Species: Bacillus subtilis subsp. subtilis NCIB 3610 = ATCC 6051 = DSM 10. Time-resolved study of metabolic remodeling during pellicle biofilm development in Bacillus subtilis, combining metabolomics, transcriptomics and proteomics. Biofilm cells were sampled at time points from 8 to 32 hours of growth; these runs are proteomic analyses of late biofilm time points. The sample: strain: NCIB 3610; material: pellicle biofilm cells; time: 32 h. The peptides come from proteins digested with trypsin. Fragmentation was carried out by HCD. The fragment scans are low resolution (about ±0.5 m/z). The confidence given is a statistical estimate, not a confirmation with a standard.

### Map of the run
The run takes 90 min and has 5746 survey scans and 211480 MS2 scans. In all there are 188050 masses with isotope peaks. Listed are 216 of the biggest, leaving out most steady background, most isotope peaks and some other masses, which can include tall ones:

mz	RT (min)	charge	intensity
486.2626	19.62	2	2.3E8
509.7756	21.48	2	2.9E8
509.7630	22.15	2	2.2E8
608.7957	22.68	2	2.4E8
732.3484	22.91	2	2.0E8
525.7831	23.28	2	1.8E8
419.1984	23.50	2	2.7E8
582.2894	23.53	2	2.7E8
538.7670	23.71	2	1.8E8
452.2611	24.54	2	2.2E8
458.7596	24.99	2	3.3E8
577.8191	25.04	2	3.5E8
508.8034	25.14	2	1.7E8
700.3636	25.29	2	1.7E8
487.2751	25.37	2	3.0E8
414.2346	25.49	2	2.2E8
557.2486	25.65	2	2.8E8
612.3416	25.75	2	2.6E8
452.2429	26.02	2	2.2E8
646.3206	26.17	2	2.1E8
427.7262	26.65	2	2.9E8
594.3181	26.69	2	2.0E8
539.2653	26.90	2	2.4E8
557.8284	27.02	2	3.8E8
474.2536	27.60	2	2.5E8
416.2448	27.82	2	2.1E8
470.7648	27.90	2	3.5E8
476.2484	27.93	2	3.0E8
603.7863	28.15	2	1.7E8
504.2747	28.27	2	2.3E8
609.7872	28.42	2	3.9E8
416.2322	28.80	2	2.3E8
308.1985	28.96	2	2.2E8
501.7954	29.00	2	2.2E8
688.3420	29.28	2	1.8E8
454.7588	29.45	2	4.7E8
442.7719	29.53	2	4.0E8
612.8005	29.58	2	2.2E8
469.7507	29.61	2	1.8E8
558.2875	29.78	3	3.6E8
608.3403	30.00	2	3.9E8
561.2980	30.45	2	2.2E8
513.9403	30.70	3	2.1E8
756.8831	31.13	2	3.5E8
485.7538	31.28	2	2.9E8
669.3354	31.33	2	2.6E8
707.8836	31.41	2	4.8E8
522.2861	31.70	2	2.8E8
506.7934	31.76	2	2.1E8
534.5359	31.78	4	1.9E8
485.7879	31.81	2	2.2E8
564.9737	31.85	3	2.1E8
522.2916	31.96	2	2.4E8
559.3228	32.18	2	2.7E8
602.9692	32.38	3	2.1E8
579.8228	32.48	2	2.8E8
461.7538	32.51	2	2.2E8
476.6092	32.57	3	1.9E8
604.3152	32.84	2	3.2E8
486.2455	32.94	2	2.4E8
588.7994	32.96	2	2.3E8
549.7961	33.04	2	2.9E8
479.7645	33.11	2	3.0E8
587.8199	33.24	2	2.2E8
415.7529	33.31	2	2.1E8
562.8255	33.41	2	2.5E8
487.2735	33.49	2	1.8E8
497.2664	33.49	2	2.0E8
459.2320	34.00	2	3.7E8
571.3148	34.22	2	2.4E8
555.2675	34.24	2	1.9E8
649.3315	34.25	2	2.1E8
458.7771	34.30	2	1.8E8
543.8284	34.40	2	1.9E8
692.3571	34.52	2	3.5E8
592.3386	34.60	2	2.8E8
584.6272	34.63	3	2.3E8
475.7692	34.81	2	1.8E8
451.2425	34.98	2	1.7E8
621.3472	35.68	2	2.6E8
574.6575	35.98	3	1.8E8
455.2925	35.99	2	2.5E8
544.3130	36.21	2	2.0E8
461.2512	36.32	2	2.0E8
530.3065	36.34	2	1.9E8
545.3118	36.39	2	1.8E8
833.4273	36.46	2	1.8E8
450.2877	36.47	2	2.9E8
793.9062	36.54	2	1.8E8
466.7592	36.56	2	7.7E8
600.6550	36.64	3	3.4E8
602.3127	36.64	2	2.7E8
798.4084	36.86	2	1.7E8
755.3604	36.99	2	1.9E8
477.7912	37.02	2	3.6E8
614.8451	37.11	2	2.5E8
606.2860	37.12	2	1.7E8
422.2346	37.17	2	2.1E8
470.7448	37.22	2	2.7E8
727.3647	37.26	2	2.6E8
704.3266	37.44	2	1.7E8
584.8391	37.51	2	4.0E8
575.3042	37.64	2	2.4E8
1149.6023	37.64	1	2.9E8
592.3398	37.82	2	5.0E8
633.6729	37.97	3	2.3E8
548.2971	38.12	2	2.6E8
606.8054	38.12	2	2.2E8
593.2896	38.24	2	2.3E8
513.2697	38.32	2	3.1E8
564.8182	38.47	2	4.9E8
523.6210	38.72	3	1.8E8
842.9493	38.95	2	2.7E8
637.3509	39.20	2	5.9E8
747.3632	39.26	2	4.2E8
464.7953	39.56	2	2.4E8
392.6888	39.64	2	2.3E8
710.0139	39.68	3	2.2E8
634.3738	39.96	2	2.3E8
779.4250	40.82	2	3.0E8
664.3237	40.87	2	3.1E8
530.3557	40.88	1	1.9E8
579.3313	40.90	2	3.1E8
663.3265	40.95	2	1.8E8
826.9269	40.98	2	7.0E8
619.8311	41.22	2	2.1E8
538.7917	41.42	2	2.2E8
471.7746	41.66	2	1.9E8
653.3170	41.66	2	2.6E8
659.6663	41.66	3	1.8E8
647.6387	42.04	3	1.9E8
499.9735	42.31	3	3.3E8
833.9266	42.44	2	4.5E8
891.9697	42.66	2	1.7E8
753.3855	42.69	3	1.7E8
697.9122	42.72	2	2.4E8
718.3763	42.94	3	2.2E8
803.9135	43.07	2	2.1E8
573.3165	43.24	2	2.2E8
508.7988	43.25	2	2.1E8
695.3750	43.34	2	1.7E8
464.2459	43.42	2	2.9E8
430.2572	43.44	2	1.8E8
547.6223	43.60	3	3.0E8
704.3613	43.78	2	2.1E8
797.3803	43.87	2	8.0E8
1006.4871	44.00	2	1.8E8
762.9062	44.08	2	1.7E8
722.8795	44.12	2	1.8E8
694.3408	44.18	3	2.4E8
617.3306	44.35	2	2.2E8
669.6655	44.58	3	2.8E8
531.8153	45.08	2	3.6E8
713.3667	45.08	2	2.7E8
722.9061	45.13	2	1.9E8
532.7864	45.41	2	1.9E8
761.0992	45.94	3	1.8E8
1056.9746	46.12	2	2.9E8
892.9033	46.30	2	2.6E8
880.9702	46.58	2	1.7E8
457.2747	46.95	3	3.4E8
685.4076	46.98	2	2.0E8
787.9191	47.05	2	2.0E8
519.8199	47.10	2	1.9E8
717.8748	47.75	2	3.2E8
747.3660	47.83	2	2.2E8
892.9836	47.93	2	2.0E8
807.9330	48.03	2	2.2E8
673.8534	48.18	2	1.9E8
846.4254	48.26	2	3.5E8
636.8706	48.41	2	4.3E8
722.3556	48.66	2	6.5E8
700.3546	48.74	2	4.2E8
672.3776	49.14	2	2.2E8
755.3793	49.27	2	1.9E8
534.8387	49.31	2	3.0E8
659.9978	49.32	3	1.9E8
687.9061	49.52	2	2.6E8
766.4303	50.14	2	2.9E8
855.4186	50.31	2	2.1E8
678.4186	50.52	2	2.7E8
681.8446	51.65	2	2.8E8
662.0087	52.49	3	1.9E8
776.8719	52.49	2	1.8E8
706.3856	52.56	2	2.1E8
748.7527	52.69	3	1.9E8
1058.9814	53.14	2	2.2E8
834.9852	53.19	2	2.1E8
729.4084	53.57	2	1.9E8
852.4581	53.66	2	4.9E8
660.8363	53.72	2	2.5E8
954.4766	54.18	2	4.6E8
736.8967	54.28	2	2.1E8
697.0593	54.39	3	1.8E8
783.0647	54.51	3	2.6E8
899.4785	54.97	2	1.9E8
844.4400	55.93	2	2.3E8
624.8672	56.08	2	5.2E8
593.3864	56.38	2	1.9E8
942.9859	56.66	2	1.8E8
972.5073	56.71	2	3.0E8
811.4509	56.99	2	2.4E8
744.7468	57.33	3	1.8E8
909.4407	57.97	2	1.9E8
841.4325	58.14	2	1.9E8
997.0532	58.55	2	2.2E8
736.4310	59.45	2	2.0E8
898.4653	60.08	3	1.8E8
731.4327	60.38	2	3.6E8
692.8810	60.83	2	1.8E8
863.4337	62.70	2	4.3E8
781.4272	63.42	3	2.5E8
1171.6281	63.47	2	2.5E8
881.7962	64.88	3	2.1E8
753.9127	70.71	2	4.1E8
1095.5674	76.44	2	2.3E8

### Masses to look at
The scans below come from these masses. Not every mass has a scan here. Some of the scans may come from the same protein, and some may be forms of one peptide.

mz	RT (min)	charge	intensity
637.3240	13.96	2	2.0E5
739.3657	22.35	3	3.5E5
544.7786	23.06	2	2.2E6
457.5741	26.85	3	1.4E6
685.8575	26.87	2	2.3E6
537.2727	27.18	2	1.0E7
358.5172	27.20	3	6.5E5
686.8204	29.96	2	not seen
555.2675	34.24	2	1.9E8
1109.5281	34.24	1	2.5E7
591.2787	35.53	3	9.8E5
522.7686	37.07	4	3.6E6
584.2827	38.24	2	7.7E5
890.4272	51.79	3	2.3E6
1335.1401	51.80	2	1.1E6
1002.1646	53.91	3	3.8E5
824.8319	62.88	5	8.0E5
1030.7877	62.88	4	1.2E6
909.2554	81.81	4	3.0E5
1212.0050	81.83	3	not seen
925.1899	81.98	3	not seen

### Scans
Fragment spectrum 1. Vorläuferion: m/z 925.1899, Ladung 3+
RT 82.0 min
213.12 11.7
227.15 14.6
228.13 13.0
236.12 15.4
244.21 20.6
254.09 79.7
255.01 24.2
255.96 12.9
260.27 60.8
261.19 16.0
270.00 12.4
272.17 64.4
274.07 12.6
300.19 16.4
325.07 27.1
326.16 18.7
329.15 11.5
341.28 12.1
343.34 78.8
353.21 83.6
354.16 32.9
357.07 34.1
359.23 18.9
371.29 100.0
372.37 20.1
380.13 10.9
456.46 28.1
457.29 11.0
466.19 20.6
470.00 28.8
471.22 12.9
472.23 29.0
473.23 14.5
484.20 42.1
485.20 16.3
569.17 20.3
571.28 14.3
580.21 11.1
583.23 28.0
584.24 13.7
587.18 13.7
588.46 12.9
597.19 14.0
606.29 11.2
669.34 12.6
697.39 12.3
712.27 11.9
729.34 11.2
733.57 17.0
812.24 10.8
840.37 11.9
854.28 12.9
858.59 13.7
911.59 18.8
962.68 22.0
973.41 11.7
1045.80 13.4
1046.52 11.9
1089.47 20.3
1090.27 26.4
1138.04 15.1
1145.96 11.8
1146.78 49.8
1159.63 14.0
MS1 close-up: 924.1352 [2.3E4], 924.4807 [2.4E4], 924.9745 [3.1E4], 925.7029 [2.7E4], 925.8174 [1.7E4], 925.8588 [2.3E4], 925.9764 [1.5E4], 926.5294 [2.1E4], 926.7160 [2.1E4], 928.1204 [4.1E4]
Call: PSSVILSGVLLLEHLGWNEAADLVIK, 98%
Source protein: Isocitrate dehydrogenase [NADP] (icd, P39126)
Fragment assignments: {"260.27": "y2", "359.23": "y3", "472.23": "y4", "729.34": "y7", "858.59": "y8", "733.57": "y13++", "1045.80": "y19++", "1089.47": "y20++", "1145.96": "y21++", "272.17": "b3", "371.29": "b4", "484.20": "b5", "597.19": "b6", "341.28": "y3-H2O", "254.09": "b3-H2O", "353.21": "b4-H2O", "466.19": "b5-H2O", "244.21": "a3", "840.37": "b9 or y8-H2O", "372.37": "b4 M+1", "485.20": "b5 M+1"}

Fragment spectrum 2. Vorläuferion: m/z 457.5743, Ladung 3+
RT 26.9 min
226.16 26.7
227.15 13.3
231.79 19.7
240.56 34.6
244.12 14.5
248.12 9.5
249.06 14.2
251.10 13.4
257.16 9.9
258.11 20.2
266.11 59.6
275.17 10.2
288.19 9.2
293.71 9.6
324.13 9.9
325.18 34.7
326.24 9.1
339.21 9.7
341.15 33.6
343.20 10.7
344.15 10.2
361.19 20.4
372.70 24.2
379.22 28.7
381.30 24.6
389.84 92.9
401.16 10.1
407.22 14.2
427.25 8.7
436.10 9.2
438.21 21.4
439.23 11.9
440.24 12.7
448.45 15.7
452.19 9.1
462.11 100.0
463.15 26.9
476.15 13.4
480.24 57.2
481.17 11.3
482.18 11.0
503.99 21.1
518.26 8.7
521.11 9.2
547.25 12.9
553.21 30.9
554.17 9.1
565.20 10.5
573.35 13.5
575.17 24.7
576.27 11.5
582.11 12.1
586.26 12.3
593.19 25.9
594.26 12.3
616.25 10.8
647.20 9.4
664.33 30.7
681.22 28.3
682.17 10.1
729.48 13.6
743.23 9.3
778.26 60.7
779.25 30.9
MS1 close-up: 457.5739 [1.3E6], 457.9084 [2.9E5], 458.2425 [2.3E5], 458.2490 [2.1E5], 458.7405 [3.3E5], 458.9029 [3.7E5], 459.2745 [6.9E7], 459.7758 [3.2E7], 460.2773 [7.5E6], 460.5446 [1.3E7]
Call: HQLTLPQDYQK, 99%
Source protein: Uncharacterized protein YobM (yobM, O34377)
Fragment assignments: {"275.17": "y2", "438.21": "y3", "553.21": "y4", "681.22": "y5", "341.15": "y5++", "778.26": "y6", "389.84": "y6++", "266.11": "b2", "379.22": "b3", "480.24": "b4", "240.56": "b4++", "257.16": "y2-H2O", "258.11": "y2-NH3", "248.12": "b2-H2O", "249.06": "b2-NH3", "361.19": "b3-H2O", "481.17": "b4 M+1", "554.17": "y4 M+1", "682.17": "y5 M+1", "779.25": "y6 M+1"}

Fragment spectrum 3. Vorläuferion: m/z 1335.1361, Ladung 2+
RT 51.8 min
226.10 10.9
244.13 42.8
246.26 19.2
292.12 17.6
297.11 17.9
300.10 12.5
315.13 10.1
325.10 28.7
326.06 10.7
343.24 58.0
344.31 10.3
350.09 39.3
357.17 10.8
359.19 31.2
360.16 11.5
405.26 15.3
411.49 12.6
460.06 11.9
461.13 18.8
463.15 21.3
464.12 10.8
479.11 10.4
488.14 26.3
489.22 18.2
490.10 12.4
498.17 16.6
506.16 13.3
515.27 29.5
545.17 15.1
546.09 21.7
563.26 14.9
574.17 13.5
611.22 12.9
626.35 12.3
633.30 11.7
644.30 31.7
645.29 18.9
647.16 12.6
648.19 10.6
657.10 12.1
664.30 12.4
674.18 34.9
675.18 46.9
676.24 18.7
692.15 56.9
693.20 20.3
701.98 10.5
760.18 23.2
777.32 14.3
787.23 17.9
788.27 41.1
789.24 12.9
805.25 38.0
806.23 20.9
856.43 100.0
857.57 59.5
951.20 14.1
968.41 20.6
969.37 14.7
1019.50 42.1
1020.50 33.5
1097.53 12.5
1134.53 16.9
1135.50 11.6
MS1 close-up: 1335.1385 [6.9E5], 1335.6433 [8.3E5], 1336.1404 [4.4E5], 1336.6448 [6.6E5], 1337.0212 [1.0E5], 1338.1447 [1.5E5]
Call: ENVYGEIYQLDPNDYPDEGVIVK, 99%
Source protein: Ribosomal protein L11 methyltransferase (prmA, P54460)
Fragment assignments: {"246.26": "y2", "359.19": "y3", "515.27": "y5", "644.30": "y6", "856.43": "y8", "1019.50": "y9", "1134.53": "y10", "244.13": "b2", "343.24": "b3", "506.16": "b4", "563.26": "b5", "692.15": "b6", "805.25": "b7", "968.41": "b8", "626.35": "y6-H2O", "226.10": "b2-H2O", "325.10": "b3-H2O", "488.14": "b4-H2O", "545.17": "b5-H2O", "546.09": "b5-NH3", "674.18": "b6-H2O", "675.18": "b6-NH3", "788.27": "b7-NH3", "315.13": "a3", "777.32": "a7", "664.30": "a6 or y12-H2O++", "787.23": "b7-H2O or y14++", "676.24": "b6-NH3 M+1", "693.20": "b6 M+1", "789.24": "b7-NH3 M+1", "806.23": "b7 M+1", "857.57": "y8 M+1", "969.37": "b8 M+1", "1020.50": "y9 M+1", "1135.50": "y10 M+1"}

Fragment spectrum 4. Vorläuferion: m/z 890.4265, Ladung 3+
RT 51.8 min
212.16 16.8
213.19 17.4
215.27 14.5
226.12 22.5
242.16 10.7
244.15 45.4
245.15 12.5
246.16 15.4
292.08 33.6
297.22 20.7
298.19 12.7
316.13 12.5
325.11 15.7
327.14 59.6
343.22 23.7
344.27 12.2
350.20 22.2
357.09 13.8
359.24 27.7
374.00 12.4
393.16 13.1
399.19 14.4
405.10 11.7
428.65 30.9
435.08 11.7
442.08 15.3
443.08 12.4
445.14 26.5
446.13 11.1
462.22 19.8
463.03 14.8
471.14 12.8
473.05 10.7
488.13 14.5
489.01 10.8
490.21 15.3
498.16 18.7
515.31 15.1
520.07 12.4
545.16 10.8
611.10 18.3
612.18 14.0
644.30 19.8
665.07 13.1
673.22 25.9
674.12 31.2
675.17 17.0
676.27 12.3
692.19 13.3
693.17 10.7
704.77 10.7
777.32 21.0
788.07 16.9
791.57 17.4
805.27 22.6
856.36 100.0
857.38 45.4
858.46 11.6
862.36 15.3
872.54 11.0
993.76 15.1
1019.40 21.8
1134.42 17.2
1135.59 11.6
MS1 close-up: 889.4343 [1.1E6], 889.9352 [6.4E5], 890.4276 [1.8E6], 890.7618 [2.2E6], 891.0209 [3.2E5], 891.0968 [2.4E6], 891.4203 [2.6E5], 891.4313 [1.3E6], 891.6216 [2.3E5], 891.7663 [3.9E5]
Same neutral mass as scan 3, at another charge and at about the same time. Shared peaks include that scan's b7, y2, y3, y5, y6, y8, y9 and y10.
Call: ENVYGEIYQLDPNDYPDEGVIVK, 99%
Source protein: Ribosomal protein L11 methyltransferase (prmA, P54460)
Fragment assignments: {"246.16": "y2", "359.24": "y3", "515.31": "y5", "644.30": "y6", "856.36": "y8", "428.65": "y8++", "1019.40": "y9", "1134.42": "y10", "673.22": "y12++", "244.15": "b2", "343.22": "b3", "692.19": "b6", "805.27": "b7", "488.13": "b4-H2O", "545.16": "b5-H2O", "674.12": "b6-H2O", "777.32": "a7", "857.38": "y8 M+1", "1135.59": "y10 M+1"}

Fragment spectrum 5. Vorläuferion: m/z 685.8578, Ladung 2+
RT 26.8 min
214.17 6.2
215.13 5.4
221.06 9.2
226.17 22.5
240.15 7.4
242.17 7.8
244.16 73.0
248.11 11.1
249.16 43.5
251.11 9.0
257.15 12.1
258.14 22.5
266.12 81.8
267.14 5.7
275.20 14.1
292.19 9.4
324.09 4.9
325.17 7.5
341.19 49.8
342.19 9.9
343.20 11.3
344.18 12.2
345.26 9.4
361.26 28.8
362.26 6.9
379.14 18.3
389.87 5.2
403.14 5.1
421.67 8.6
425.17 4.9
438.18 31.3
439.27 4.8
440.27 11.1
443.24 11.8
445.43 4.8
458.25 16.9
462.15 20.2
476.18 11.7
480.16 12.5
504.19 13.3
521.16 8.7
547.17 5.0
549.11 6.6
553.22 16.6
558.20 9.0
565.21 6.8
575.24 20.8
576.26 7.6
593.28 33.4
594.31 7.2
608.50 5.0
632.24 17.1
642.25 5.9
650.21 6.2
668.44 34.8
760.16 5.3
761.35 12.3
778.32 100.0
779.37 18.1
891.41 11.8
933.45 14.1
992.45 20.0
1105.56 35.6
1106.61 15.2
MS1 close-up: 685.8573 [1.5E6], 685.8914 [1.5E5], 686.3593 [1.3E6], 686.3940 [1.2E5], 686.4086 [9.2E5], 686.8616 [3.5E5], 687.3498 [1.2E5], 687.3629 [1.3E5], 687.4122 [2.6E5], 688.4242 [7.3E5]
The same neutral mass as scan 2, in a different charge state and at about the same time. Recurring here: scan 2's b3, b4, y2, y3, y4, y5++, y6 and y6++.
Call: HQLTLPQDYQK, 99%
Source protein: Uncharacterized protein YobM (yobM, O34377)
Fragment assignments: {"275.20": "y2", "438.18": "y3", "553.22": "y4", "341.19": "y5++", "778.32": "y6", "389.87": "y6++", "891.41": "y7", "992.45": "y8", "1105.56": "y9", "266.12": "b2", "379.14": "b3", "480.16": "b4", "593.28": "b5", "933.45": "b8", "257.15": "y2-H2O", "258.14": "y2-NH3", "248.11": "b2-H2O", "361.26": "b3-H2O", "462.15": "b4-H2O", "575.24": "b5-H2O", "565.21": "a5", "439.27": "y3 M+1", "594.31": "b5 M+1", "779.37": "y6 M+1", "1106.61": "y9 M+1"}

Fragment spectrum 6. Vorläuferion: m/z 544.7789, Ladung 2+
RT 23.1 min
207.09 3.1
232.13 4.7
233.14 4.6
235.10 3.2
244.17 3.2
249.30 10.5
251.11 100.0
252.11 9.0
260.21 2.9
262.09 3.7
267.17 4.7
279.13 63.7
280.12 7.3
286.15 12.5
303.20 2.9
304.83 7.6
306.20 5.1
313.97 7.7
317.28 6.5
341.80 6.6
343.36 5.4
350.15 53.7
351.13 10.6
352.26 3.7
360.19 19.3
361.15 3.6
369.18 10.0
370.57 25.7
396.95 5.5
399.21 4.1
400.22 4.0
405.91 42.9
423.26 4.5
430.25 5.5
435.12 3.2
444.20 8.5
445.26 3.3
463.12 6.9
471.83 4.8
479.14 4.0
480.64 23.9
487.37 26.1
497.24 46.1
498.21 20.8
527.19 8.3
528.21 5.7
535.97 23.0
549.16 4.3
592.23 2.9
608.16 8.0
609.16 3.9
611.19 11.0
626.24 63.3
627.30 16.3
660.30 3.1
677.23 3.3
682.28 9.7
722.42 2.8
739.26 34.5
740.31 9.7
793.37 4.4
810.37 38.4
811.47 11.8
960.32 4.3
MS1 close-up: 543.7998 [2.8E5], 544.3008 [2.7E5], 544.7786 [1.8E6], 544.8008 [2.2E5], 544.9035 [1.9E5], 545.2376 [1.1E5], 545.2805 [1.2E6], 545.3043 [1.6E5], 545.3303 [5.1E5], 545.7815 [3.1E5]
Call: DYAIEHGRK, 99%
Source protein: Isocitrate dehydrogenase [NADP] (icd, P39126)
Fragment assignments: {"303.20": "y2", "360.19": "y3", "497.24": "y4", "249.30": "y4++", "626.24": "y5", "739.26": "y6", "370.57": "y6++", "810.37": "y7", "405.91": "y7++", "487.37": "y8++", "279.13": "b2", "350.15": "b3", "463.12": "b4", "592.23": "b5", "286.15": "y2-NH3", "722.42": "y6-NH3", "793.37": "y7-NH3", "251.11": "a2", "535.97": "precursor-H2O++", "351.13": "b3 M+1", "361.15": "y3 M+1", "498.21": "y4 M+1", "627.30": "y5 M+1", "740.31": "y6 M+1", "811.47": "y7 M+1"}

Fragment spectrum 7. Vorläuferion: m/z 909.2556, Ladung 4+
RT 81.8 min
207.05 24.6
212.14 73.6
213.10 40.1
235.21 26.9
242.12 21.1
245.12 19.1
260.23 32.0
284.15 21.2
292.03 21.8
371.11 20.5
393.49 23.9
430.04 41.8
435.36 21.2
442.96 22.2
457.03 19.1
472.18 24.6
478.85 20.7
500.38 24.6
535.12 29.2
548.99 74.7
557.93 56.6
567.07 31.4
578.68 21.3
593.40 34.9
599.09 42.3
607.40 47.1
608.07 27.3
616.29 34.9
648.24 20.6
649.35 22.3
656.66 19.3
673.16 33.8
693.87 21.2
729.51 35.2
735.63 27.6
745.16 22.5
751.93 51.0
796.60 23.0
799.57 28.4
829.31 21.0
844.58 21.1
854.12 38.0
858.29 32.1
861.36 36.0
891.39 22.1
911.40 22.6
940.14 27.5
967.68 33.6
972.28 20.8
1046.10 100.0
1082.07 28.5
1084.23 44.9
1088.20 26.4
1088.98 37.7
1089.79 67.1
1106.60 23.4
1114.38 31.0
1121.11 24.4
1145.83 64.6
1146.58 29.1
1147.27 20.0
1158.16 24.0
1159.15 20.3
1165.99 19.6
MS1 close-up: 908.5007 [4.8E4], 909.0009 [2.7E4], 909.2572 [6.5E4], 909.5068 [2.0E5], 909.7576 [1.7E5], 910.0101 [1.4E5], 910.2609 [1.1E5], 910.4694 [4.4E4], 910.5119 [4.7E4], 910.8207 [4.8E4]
Relative to scan 1, the neutral mass is about 860.45 Da heavier. Shared peaks include that scan's y2, y4, y7, y8, y20++ and y21++.
Call: YAGLDKVNPSSVILSGVLLLEHLGWNEAADLVIK, 99%
Source protein: Isocitrate dehydrogenase [NADP] (icd, P39126)
Fragment assignments: {"260.23": "y2", "472.18": "y4", "729.51": "y7", "858.29": "y8", "972.28": "y9", "967.68": "y17++", "1088.98": "y20++", "1145.83": "y21++", "235.21": "b2", "292.03": "b3", "648.24": "b6", "861.36": "b8", "567.07": "b11++", "616.29": "b12++", "673.16": "b13++", "242.12": "y2-H2O", "207.05": "a2"}

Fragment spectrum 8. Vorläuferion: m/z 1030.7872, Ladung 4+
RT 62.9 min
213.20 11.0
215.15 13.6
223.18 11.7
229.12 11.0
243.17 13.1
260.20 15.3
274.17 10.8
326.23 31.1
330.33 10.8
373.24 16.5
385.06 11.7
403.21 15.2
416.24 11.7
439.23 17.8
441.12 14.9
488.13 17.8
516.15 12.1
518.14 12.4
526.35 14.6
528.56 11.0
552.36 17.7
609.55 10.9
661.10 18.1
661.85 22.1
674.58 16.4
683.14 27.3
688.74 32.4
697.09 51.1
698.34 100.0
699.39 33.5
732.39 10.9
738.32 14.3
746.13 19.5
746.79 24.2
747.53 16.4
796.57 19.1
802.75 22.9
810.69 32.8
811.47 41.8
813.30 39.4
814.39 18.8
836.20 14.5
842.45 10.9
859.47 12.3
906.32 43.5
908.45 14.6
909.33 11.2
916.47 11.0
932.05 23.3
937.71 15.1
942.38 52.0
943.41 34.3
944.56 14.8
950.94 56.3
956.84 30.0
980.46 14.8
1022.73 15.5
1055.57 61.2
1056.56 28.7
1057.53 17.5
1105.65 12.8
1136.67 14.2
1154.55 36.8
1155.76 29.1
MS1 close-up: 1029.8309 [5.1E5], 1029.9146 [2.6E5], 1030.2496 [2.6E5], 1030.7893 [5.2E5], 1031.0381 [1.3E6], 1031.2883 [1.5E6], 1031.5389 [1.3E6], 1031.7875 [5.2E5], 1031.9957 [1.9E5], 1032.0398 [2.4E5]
Call: WSELSIHTTHEAVEPISNILHEAGASGVVIEDPLDLIK, 99%
Source protein: Ribosomal protein L11 methyltransferase (prmA, P54460)
Fragment assignments: {"260.20": "y2", "373.24": "y3", "488.13": "y4", "698.34": "y6", "813.30": "y7", "942.38": "y8", "1055.57": "y9", "1154.55": "y10", "274.17": "b2", "403.21": "b3", "516.15": "b4", "810.69": "b14++", "859.47": "b15++", "243.17": "y2-NH3", "385.06": "b3-H2O", "697.09": "y20+++ or b12++", "1022.73": "y29+++ or b29+++", "1136.67": "y22-H2O++ or y10-H2O", "699.39": "y6 M+1", "814.39": "y7 M+1", "943.41": "y8 M+1", "1056.56": "y9 M+1"}

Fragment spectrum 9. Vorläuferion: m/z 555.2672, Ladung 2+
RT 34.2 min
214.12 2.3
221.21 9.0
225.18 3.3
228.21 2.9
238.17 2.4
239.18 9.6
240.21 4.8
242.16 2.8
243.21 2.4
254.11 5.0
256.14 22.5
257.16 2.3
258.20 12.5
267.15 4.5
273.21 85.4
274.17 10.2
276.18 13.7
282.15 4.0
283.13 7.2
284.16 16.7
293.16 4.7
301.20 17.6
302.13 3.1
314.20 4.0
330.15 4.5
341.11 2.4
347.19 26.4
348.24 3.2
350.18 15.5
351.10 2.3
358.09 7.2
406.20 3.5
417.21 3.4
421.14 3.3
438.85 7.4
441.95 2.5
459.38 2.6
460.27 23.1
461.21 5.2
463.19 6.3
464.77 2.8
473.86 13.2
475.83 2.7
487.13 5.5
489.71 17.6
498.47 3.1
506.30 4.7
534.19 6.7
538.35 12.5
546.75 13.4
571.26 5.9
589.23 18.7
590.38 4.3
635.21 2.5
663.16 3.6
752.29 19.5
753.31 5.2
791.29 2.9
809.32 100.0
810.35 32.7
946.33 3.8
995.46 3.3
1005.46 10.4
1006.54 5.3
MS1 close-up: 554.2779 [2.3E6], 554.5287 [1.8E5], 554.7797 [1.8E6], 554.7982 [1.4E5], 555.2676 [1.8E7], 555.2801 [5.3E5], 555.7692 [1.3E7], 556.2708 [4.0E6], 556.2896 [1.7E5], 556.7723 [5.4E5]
Call: NWGYELAEK, 99%
Source protein: Isocitrate dehydrogenase [NADP] (icd, P39126)
Fragment assignments: {"276.18": "y2", "347.19": "y3", "460.27": "y4", "589.23": "y5", "752.29": "y6", "809.32": "y7", "995.46": "y8", "301.20": "b2", "358.09": "b3", "258.20": "y2-H2O", "571.26": "y5-H2O", "791.29": "y7-H2O", "283.13": "b2-H2O", "284.16": "b2-NH3", "341.11": "b3-NH3", "946.33": "b8-NH3", "273.21": "a2", "461.21": "y4 M+1", "590.38": "y5 M+1", "753.31": "y6 M+1", "810.35": "y7 M+1"}

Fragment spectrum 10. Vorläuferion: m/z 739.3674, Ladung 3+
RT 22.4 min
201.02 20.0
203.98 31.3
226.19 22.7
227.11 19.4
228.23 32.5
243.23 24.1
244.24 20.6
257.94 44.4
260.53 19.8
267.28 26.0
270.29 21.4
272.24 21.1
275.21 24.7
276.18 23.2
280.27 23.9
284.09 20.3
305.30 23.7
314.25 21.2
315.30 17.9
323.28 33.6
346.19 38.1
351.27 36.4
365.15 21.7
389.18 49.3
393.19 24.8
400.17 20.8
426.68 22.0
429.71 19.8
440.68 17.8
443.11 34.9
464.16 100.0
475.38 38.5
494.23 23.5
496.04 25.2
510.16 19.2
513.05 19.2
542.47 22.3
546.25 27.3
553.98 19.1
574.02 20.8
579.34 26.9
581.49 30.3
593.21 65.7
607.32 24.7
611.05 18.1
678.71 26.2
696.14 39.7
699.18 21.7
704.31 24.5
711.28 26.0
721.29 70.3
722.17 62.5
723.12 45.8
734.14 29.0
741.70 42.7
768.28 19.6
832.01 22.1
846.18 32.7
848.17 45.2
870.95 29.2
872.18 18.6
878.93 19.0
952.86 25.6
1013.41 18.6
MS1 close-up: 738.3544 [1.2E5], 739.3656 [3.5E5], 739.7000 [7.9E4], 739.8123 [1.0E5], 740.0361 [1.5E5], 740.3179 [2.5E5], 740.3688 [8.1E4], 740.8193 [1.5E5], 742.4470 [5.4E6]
Call: IAEEQGKDAANKAQSEAEAAGK, 90%
Source protein: Isocitrate dehydrogenase [NADP] (icd, P39126)
Fragment assignments: {"203.98": "y2", "275.21": "y3", "346.19": "y4", "475.38": "y5", "546.25": "y6", "314.25": "b3", "443.11": "b4", "1013.41": "b10", "581.49": "b17+++"}

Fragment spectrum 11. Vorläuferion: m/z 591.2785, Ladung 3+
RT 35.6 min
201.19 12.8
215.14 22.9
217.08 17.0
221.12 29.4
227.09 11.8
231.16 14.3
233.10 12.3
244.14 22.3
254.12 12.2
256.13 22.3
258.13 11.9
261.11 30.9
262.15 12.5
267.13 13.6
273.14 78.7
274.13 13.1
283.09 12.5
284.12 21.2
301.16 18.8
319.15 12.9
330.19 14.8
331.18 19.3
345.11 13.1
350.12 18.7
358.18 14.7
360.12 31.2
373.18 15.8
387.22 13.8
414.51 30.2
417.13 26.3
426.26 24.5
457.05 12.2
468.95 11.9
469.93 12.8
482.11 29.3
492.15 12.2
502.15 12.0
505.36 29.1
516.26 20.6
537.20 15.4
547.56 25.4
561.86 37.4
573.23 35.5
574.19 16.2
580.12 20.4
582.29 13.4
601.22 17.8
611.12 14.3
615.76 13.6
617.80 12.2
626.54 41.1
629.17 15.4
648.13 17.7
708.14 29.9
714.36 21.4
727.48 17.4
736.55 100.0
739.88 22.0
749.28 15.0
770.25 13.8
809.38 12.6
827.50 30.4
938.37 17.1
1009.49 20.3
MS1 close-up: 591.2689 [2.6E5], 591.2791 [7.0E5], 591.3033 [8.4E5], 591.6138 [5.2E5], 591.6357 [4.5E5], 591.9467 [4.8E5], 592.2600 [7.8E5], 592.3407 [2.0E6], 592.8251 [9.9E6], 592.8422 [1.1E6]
Against scan 9, the neutral mass is about 662.29 Da heavier. Shared peaks include scan 9's b2 and b3. Moved by the same mass: that scan's y2 to 938.37 (y7 here), y3 to 1009.49 (y8 here).
Call: NWGYELAEK(but)EYGDK, 70%
Source protein: Isocitrate dehydrogenase [NADP] (icd, P39126), if the peptide is right
Fragment assignments: {"319.15": "y3", "611.12": "y5", "809.38": "y6", "938.37": "y7", "469.93": "y7++", "1009.49": "y8", "505.36": "y8++", "561.86": "y9++", "626.54": "y10++", "708.14": "y11++", "736.55": "y12++", "301.16": "b2", "358.18": "b3", "261.11": "b4++", "244.14": "y2-H2O", "283.09": "b2-H2O", "284.12": "b2-NH3", "273.14": "a2", "330.19": "a3", "482.11": "y4 or b8++", "727.48": "b11++ or y12-H2O++"}

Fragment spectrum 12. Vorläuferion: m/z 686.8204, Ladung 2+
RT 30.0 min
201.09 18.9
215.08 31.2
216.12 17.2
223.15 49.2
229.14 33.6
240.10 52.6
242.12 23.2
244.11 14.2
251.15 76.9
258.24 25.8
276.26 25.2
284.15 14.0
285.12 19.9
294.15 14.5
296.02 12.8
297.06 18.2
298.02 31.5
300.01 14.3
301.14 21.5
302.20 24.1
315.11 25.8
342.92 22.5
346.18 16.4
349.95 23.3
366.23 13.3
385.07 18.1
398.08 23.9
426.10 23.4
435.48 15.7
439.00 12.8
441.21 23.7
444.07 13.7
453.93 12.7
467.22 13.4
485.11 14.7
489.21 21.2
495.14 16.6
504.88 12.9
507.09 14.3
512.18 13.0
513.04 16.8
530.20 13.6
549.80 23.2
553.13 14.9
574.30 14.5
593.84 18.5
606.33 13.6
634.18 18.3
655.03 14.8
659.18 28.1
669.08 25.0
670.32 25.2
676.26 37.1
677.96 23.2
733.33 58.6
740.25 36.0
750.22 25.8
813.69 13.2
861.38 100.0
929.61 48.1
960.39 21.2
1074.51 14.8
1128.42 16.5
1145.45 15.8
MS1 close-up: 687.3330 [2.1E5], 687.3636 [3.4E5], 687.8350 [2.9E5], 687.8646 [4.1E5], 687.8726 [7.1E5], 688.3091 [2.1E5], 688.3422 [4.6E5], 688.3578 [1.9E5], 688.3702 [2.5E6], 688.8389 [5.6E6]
Call: WSLHVC(cam)QDAEK, 40%
Source protein: Purine catabolism protein PucB (pucB, O32146), if the peptide is right
Fragment assignments: {"276.26": "y2", "750.22": "y6", "593.84": "y10++", "258.24": "y2-H2O", "677.96": "precursor-H2O++"}

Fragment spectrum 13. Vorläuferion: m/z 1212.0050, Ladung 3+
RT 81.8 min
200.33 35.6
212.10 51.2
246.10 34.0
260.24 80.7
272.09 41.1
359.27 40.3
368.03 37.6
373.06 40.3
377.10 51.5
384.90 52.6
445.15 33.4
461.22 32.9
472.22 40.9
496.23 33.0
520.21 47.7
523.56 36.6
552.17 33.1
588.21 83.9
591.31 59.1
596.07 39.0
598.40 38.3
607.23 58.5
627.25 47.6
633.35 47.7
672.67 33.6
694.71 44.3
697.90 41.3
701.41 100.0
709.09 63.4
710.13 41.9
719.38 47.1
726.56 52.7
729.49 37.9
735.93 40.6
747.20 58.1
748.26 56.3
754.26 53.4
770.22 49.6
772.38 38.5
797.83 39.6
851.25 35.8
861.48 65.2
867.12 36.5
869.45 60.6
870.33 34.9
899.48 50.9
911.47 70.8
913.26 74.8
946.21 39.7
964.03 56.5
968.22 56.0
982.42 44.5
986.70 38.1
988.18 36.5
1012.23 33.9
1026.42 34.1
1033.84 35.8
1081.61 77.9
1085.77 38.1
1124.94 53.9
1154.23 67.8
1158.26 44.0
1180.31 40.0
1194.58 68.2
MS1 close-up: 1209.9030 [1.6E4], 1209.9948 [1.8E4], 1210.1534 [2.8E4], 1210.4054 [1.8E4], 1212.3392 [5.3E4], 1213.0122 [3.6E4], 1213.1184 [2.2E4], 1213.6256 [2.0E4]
Same neutral mass as scan 7, at another charge and at about the same time. The peaks in common include that scan's b8, y2, y4 and y7.
Call: YAGLDKVNPSSVILSGVLLLEHLGWNEAADLVIK, 90%
Source protein: Isocitrate dehydrogenase [NADP] (icd, P39126)
Fragment assignments: {"260.24": "y2", "359.27": "y3", "472.22": "y4", "729.49": "y7", "520.21": "b5", "861.48": "b8", "851.25": "b17++", "964.03": "b19++"}

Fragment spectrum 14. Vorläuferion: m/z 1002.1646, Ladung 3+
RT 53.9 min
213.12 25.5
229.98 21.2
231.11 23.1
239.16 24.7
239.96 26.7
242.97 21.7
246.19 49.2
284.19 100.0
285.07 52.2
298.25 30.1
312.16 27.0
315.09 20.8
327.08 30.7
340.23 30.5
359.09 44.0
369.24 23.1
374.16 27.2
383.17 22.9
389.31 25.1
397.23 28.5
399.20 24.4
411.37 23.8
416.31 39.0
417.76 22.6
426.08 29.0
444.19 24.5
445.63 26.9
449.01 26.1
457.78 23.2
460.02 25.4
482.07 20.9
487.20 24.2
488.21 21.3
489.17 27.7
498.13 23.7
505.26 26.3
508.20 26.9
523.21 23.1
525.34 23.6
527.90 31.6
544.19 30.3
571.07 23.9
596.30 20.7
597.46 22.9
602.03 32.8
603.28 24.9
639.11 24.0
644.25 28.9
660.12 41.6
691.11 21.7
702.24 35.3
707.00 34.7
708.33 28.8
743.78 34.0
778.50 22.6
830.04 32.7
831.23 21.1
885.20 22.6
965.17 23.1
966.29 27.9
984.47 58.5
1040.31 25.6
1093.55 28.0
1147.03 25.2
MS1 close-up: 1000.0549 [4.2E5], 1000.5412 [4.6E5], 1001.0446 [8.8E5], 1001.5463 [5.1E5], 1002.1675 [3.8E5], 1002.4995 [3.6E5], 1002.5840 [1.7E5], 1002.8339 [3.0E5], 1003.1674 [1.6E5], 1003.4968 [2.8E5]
Call: unknown

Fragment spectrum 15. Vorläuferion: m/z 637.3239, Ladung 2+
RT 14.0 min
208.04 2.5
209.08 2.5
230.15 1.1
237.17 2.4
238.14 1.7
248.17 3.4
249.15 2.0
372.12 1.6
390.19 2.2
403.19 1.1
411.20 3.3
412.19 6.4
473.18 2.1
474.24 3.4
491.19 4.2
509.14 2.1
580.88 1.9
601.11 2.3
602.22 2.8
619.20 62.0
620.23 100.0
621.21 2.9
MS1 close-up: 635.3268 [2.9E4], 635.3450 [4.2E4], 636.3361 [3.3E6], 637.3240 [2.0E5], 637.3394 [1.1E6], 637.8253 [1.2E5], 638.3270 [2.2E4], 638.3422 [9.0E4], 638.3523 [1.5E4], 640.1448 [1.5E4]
Call: IAEEQGKDAANK, 60%
Source protein: Isocitrate dehydrogenase [NADP] (icd, P39126), if the peptide is right
Fragment assignments: {"403.19": "y4"}

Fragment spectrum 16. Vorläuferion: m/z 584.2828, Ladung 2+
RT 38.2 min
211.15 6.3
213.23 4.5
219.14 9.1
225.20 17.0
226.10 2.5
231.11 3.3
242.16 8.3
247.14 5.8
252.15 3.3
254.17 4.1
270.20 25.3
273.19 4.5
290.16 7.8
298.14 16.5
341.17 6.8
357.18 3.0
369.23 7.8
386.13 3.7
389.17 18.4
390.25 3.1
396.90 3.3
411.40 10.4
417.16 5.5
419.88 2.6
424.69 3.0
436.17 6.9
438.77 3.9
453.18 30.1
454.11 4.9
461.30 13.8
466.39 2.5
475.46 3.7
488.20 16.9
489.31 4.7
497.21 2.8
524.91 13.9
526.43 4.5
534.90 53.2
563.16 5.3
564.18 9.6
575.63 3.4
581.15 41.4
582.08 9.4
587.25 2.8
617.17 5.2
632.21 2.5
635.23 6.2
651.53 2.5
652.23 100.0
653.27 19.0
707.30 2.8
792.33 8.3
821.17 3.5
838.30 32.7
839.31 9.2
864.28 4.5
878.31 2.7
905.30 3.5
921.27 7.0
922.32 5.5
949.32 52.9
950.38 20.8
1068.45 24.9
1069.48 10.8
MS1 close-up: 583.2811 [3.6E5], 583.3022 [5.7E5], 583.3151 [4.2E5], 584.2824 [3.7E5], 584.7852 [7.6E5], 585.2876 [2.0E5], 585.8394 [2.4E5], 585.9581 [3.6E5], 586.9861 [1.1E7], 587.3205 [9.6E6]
Call: VFT(-h2o)WAQYDR, 90%
Source protein: Isocitrate dehydrogenase [NADP] (icd, P39126)
Fragment assignments: {"290.16": "y2", "453.18": "y3", "581.15": "y4", "652.23": "y5", "838.30": "y6", "461.30": "y7++", "1068.45": "y8", "534.90": "y8++", "247.14": "b2", "587.25": "b5", "878.31": "b7", "436.17": "y3-NH3", "563.16": "y4-H2O", "564.18": "y4-NH3", "635.23": "y5-NH3", "219.14": "a2", "488.20": "a4", "454.11": "y3 M+1", "582.08": "y4 M+1", "653.27": "y5 M+1", "839.31": "y6 M+1", "1069.48": "y8 M+1"}

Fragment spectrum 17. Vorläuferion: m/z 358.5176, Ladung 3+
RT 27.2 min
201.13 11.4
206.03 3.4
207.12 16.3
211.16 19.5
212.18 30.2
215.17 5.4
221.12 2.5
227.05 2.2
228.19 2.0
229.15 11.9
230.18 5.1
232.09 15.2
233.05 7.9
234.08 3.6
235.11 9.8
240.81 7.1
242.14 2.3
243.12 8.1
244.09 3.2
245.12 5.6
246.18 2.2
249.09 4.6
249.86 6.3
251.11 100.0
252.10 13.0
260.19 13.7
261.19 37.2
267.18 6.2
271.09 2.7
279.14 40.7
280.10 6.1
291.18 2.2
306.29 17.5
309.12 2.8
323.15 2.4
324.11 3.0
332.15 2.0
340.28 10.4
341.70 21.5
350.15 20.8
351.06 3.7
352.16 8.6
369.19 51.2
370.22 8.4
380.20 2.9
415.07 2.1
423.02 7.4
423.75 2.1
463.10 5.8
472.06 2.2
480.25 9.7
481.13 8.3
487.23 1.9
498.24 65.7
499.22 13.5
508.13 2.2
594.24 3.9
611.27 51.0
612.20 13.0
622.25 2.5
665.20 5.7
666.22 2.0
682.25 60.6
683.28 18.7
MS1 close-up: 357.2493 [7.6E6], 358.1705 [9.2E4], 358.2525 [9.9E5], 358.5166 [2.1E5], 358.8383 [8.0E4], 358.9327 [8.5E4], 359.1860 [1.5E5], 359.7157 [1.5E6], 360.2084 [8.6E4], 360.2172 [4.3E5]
Call: IDYAIEHGR, 99%
Source protein: Isocitrate dehydrogenase [NADP] (icd, P39126)
Fragment assignments: {"232.09": "y2", "369.19": "y3", "498.24": "y4", "611.27": "y5", "306.29": "y5++", "682.25": "y6", "341.70": "y6++", "229.15": "b2", "463.10": "b4", "352.16": "y3-NH3", "211.16": "b2-H2O", "201.13": "a2", "370.22": "y3 M+1", "499.22": "y4 M+1", "612.20": "y5 M+1", "683.28": "y6 M+1"}

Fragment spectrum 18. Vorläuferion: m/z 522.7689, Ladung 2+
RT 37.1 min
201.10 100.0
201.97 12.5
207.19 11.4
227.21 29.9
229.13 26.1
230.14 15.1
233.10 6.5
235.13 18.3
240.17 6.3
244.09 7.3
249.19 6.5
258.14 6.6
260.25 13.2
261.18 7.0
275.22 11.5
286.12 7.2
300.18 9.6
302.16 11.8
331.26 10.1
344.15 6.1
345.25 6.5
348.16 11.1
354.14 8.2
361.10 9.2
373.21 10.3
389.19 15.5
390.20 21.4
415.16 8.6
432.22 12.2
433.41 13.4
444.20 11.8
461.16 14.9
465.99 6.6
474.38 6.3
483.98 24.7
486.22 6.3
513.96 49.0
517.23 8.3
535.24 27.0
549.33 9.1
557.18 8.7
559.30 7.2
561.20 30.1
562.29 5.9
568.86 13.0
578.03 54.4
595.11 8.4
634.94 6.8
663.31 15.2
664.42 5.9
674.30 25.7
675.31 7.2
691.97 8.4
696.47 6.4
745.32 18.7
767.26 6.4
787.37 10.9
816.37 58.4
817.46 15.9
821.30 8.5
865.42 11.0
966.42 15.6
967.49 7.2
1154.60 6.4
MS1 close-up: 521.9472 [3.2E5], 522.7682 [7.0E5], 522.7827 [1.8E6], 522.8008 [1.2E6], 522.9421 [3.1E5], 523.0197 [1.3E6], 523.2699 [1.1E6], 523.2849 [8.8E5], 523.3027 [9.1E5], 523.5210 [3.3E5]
Call: unidentified

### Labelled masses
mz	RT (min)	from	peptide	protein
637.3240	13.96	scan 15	IAEEQGKDAANK (uncertain)	icd, if the peptide is right
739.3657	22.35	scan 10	IAEEQGKDAANKAQSEAEAAGK	icd
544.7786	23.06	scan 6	DYAIEHGRK	icd
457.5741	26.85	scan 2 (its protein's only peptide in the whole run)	HQLTLPQDYQK	yobM (rests on one peptide)
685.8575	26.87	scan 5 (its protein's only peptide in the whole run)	HQLTLPQDYQK	yobM (rests on one peptide)
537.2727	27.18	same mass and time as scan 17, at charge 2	IDYAIEHGR	icd
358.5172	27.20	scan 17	IDYAIEHGR	icd
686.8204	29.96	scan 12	WSLHVC(cam)QDAEK (only a guess)	pucB, if the peptide is right
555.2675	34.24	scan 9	NWGYELAEK	icd
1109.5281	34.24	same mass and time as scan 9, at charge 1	NWGYELAEK	icd
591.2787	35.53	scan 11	NWGYELAEK(but)EYGDK (uncertain)	icd, if the peptide is right
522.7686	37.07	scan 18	unassigned	-
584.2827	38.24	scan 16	VFT(-h2o)WAQYDR	icd
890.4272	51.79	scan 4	ENVYGEIYQLDPNDYPDEGVIVK	prmA
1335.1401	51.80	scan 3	ENVYGEIYQLDPNDYPDEGVIVK	prmA
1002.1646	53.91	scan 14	unassigned	-
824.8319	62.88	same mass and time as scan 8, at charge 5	WSELSIHTTHEAVEPISNILHEAGASGVVIEDPLDLIK	prmA
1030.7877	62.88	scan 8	WSELSIHTTHEAVEPISNILHEAGASGVVIEDPLDLIK	prmA
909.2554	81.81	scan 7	YAGLDKVNPSSVILSGVLLLEHLGWNEAADLVIK	icd
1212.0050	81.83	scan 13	YAGLDKVNPSSVILSGVLLLEHLGWNEAADLVIK	icd
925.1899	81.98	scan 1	PSSVILSGVLLLEHLGWNEAADLVIK	icd

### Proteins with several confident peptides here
- Scans 1, 6, 7, 9, 10, 13, 16 and 17: 7 peptides of Isocitrate dehydrogenase [NADP] (icd, P39126). These scans cover residues 205-214, 234-242, 248-278 and 351-384 of its 423 residues. Scans 11 and 15 may belong here too.
- Scans 3, 4 and 8: 2 peptides of Ribosomal protein L11 methyltransferase (prmA, P54460). These scans cover residues 3-40 and 43-65 of its 311 residues.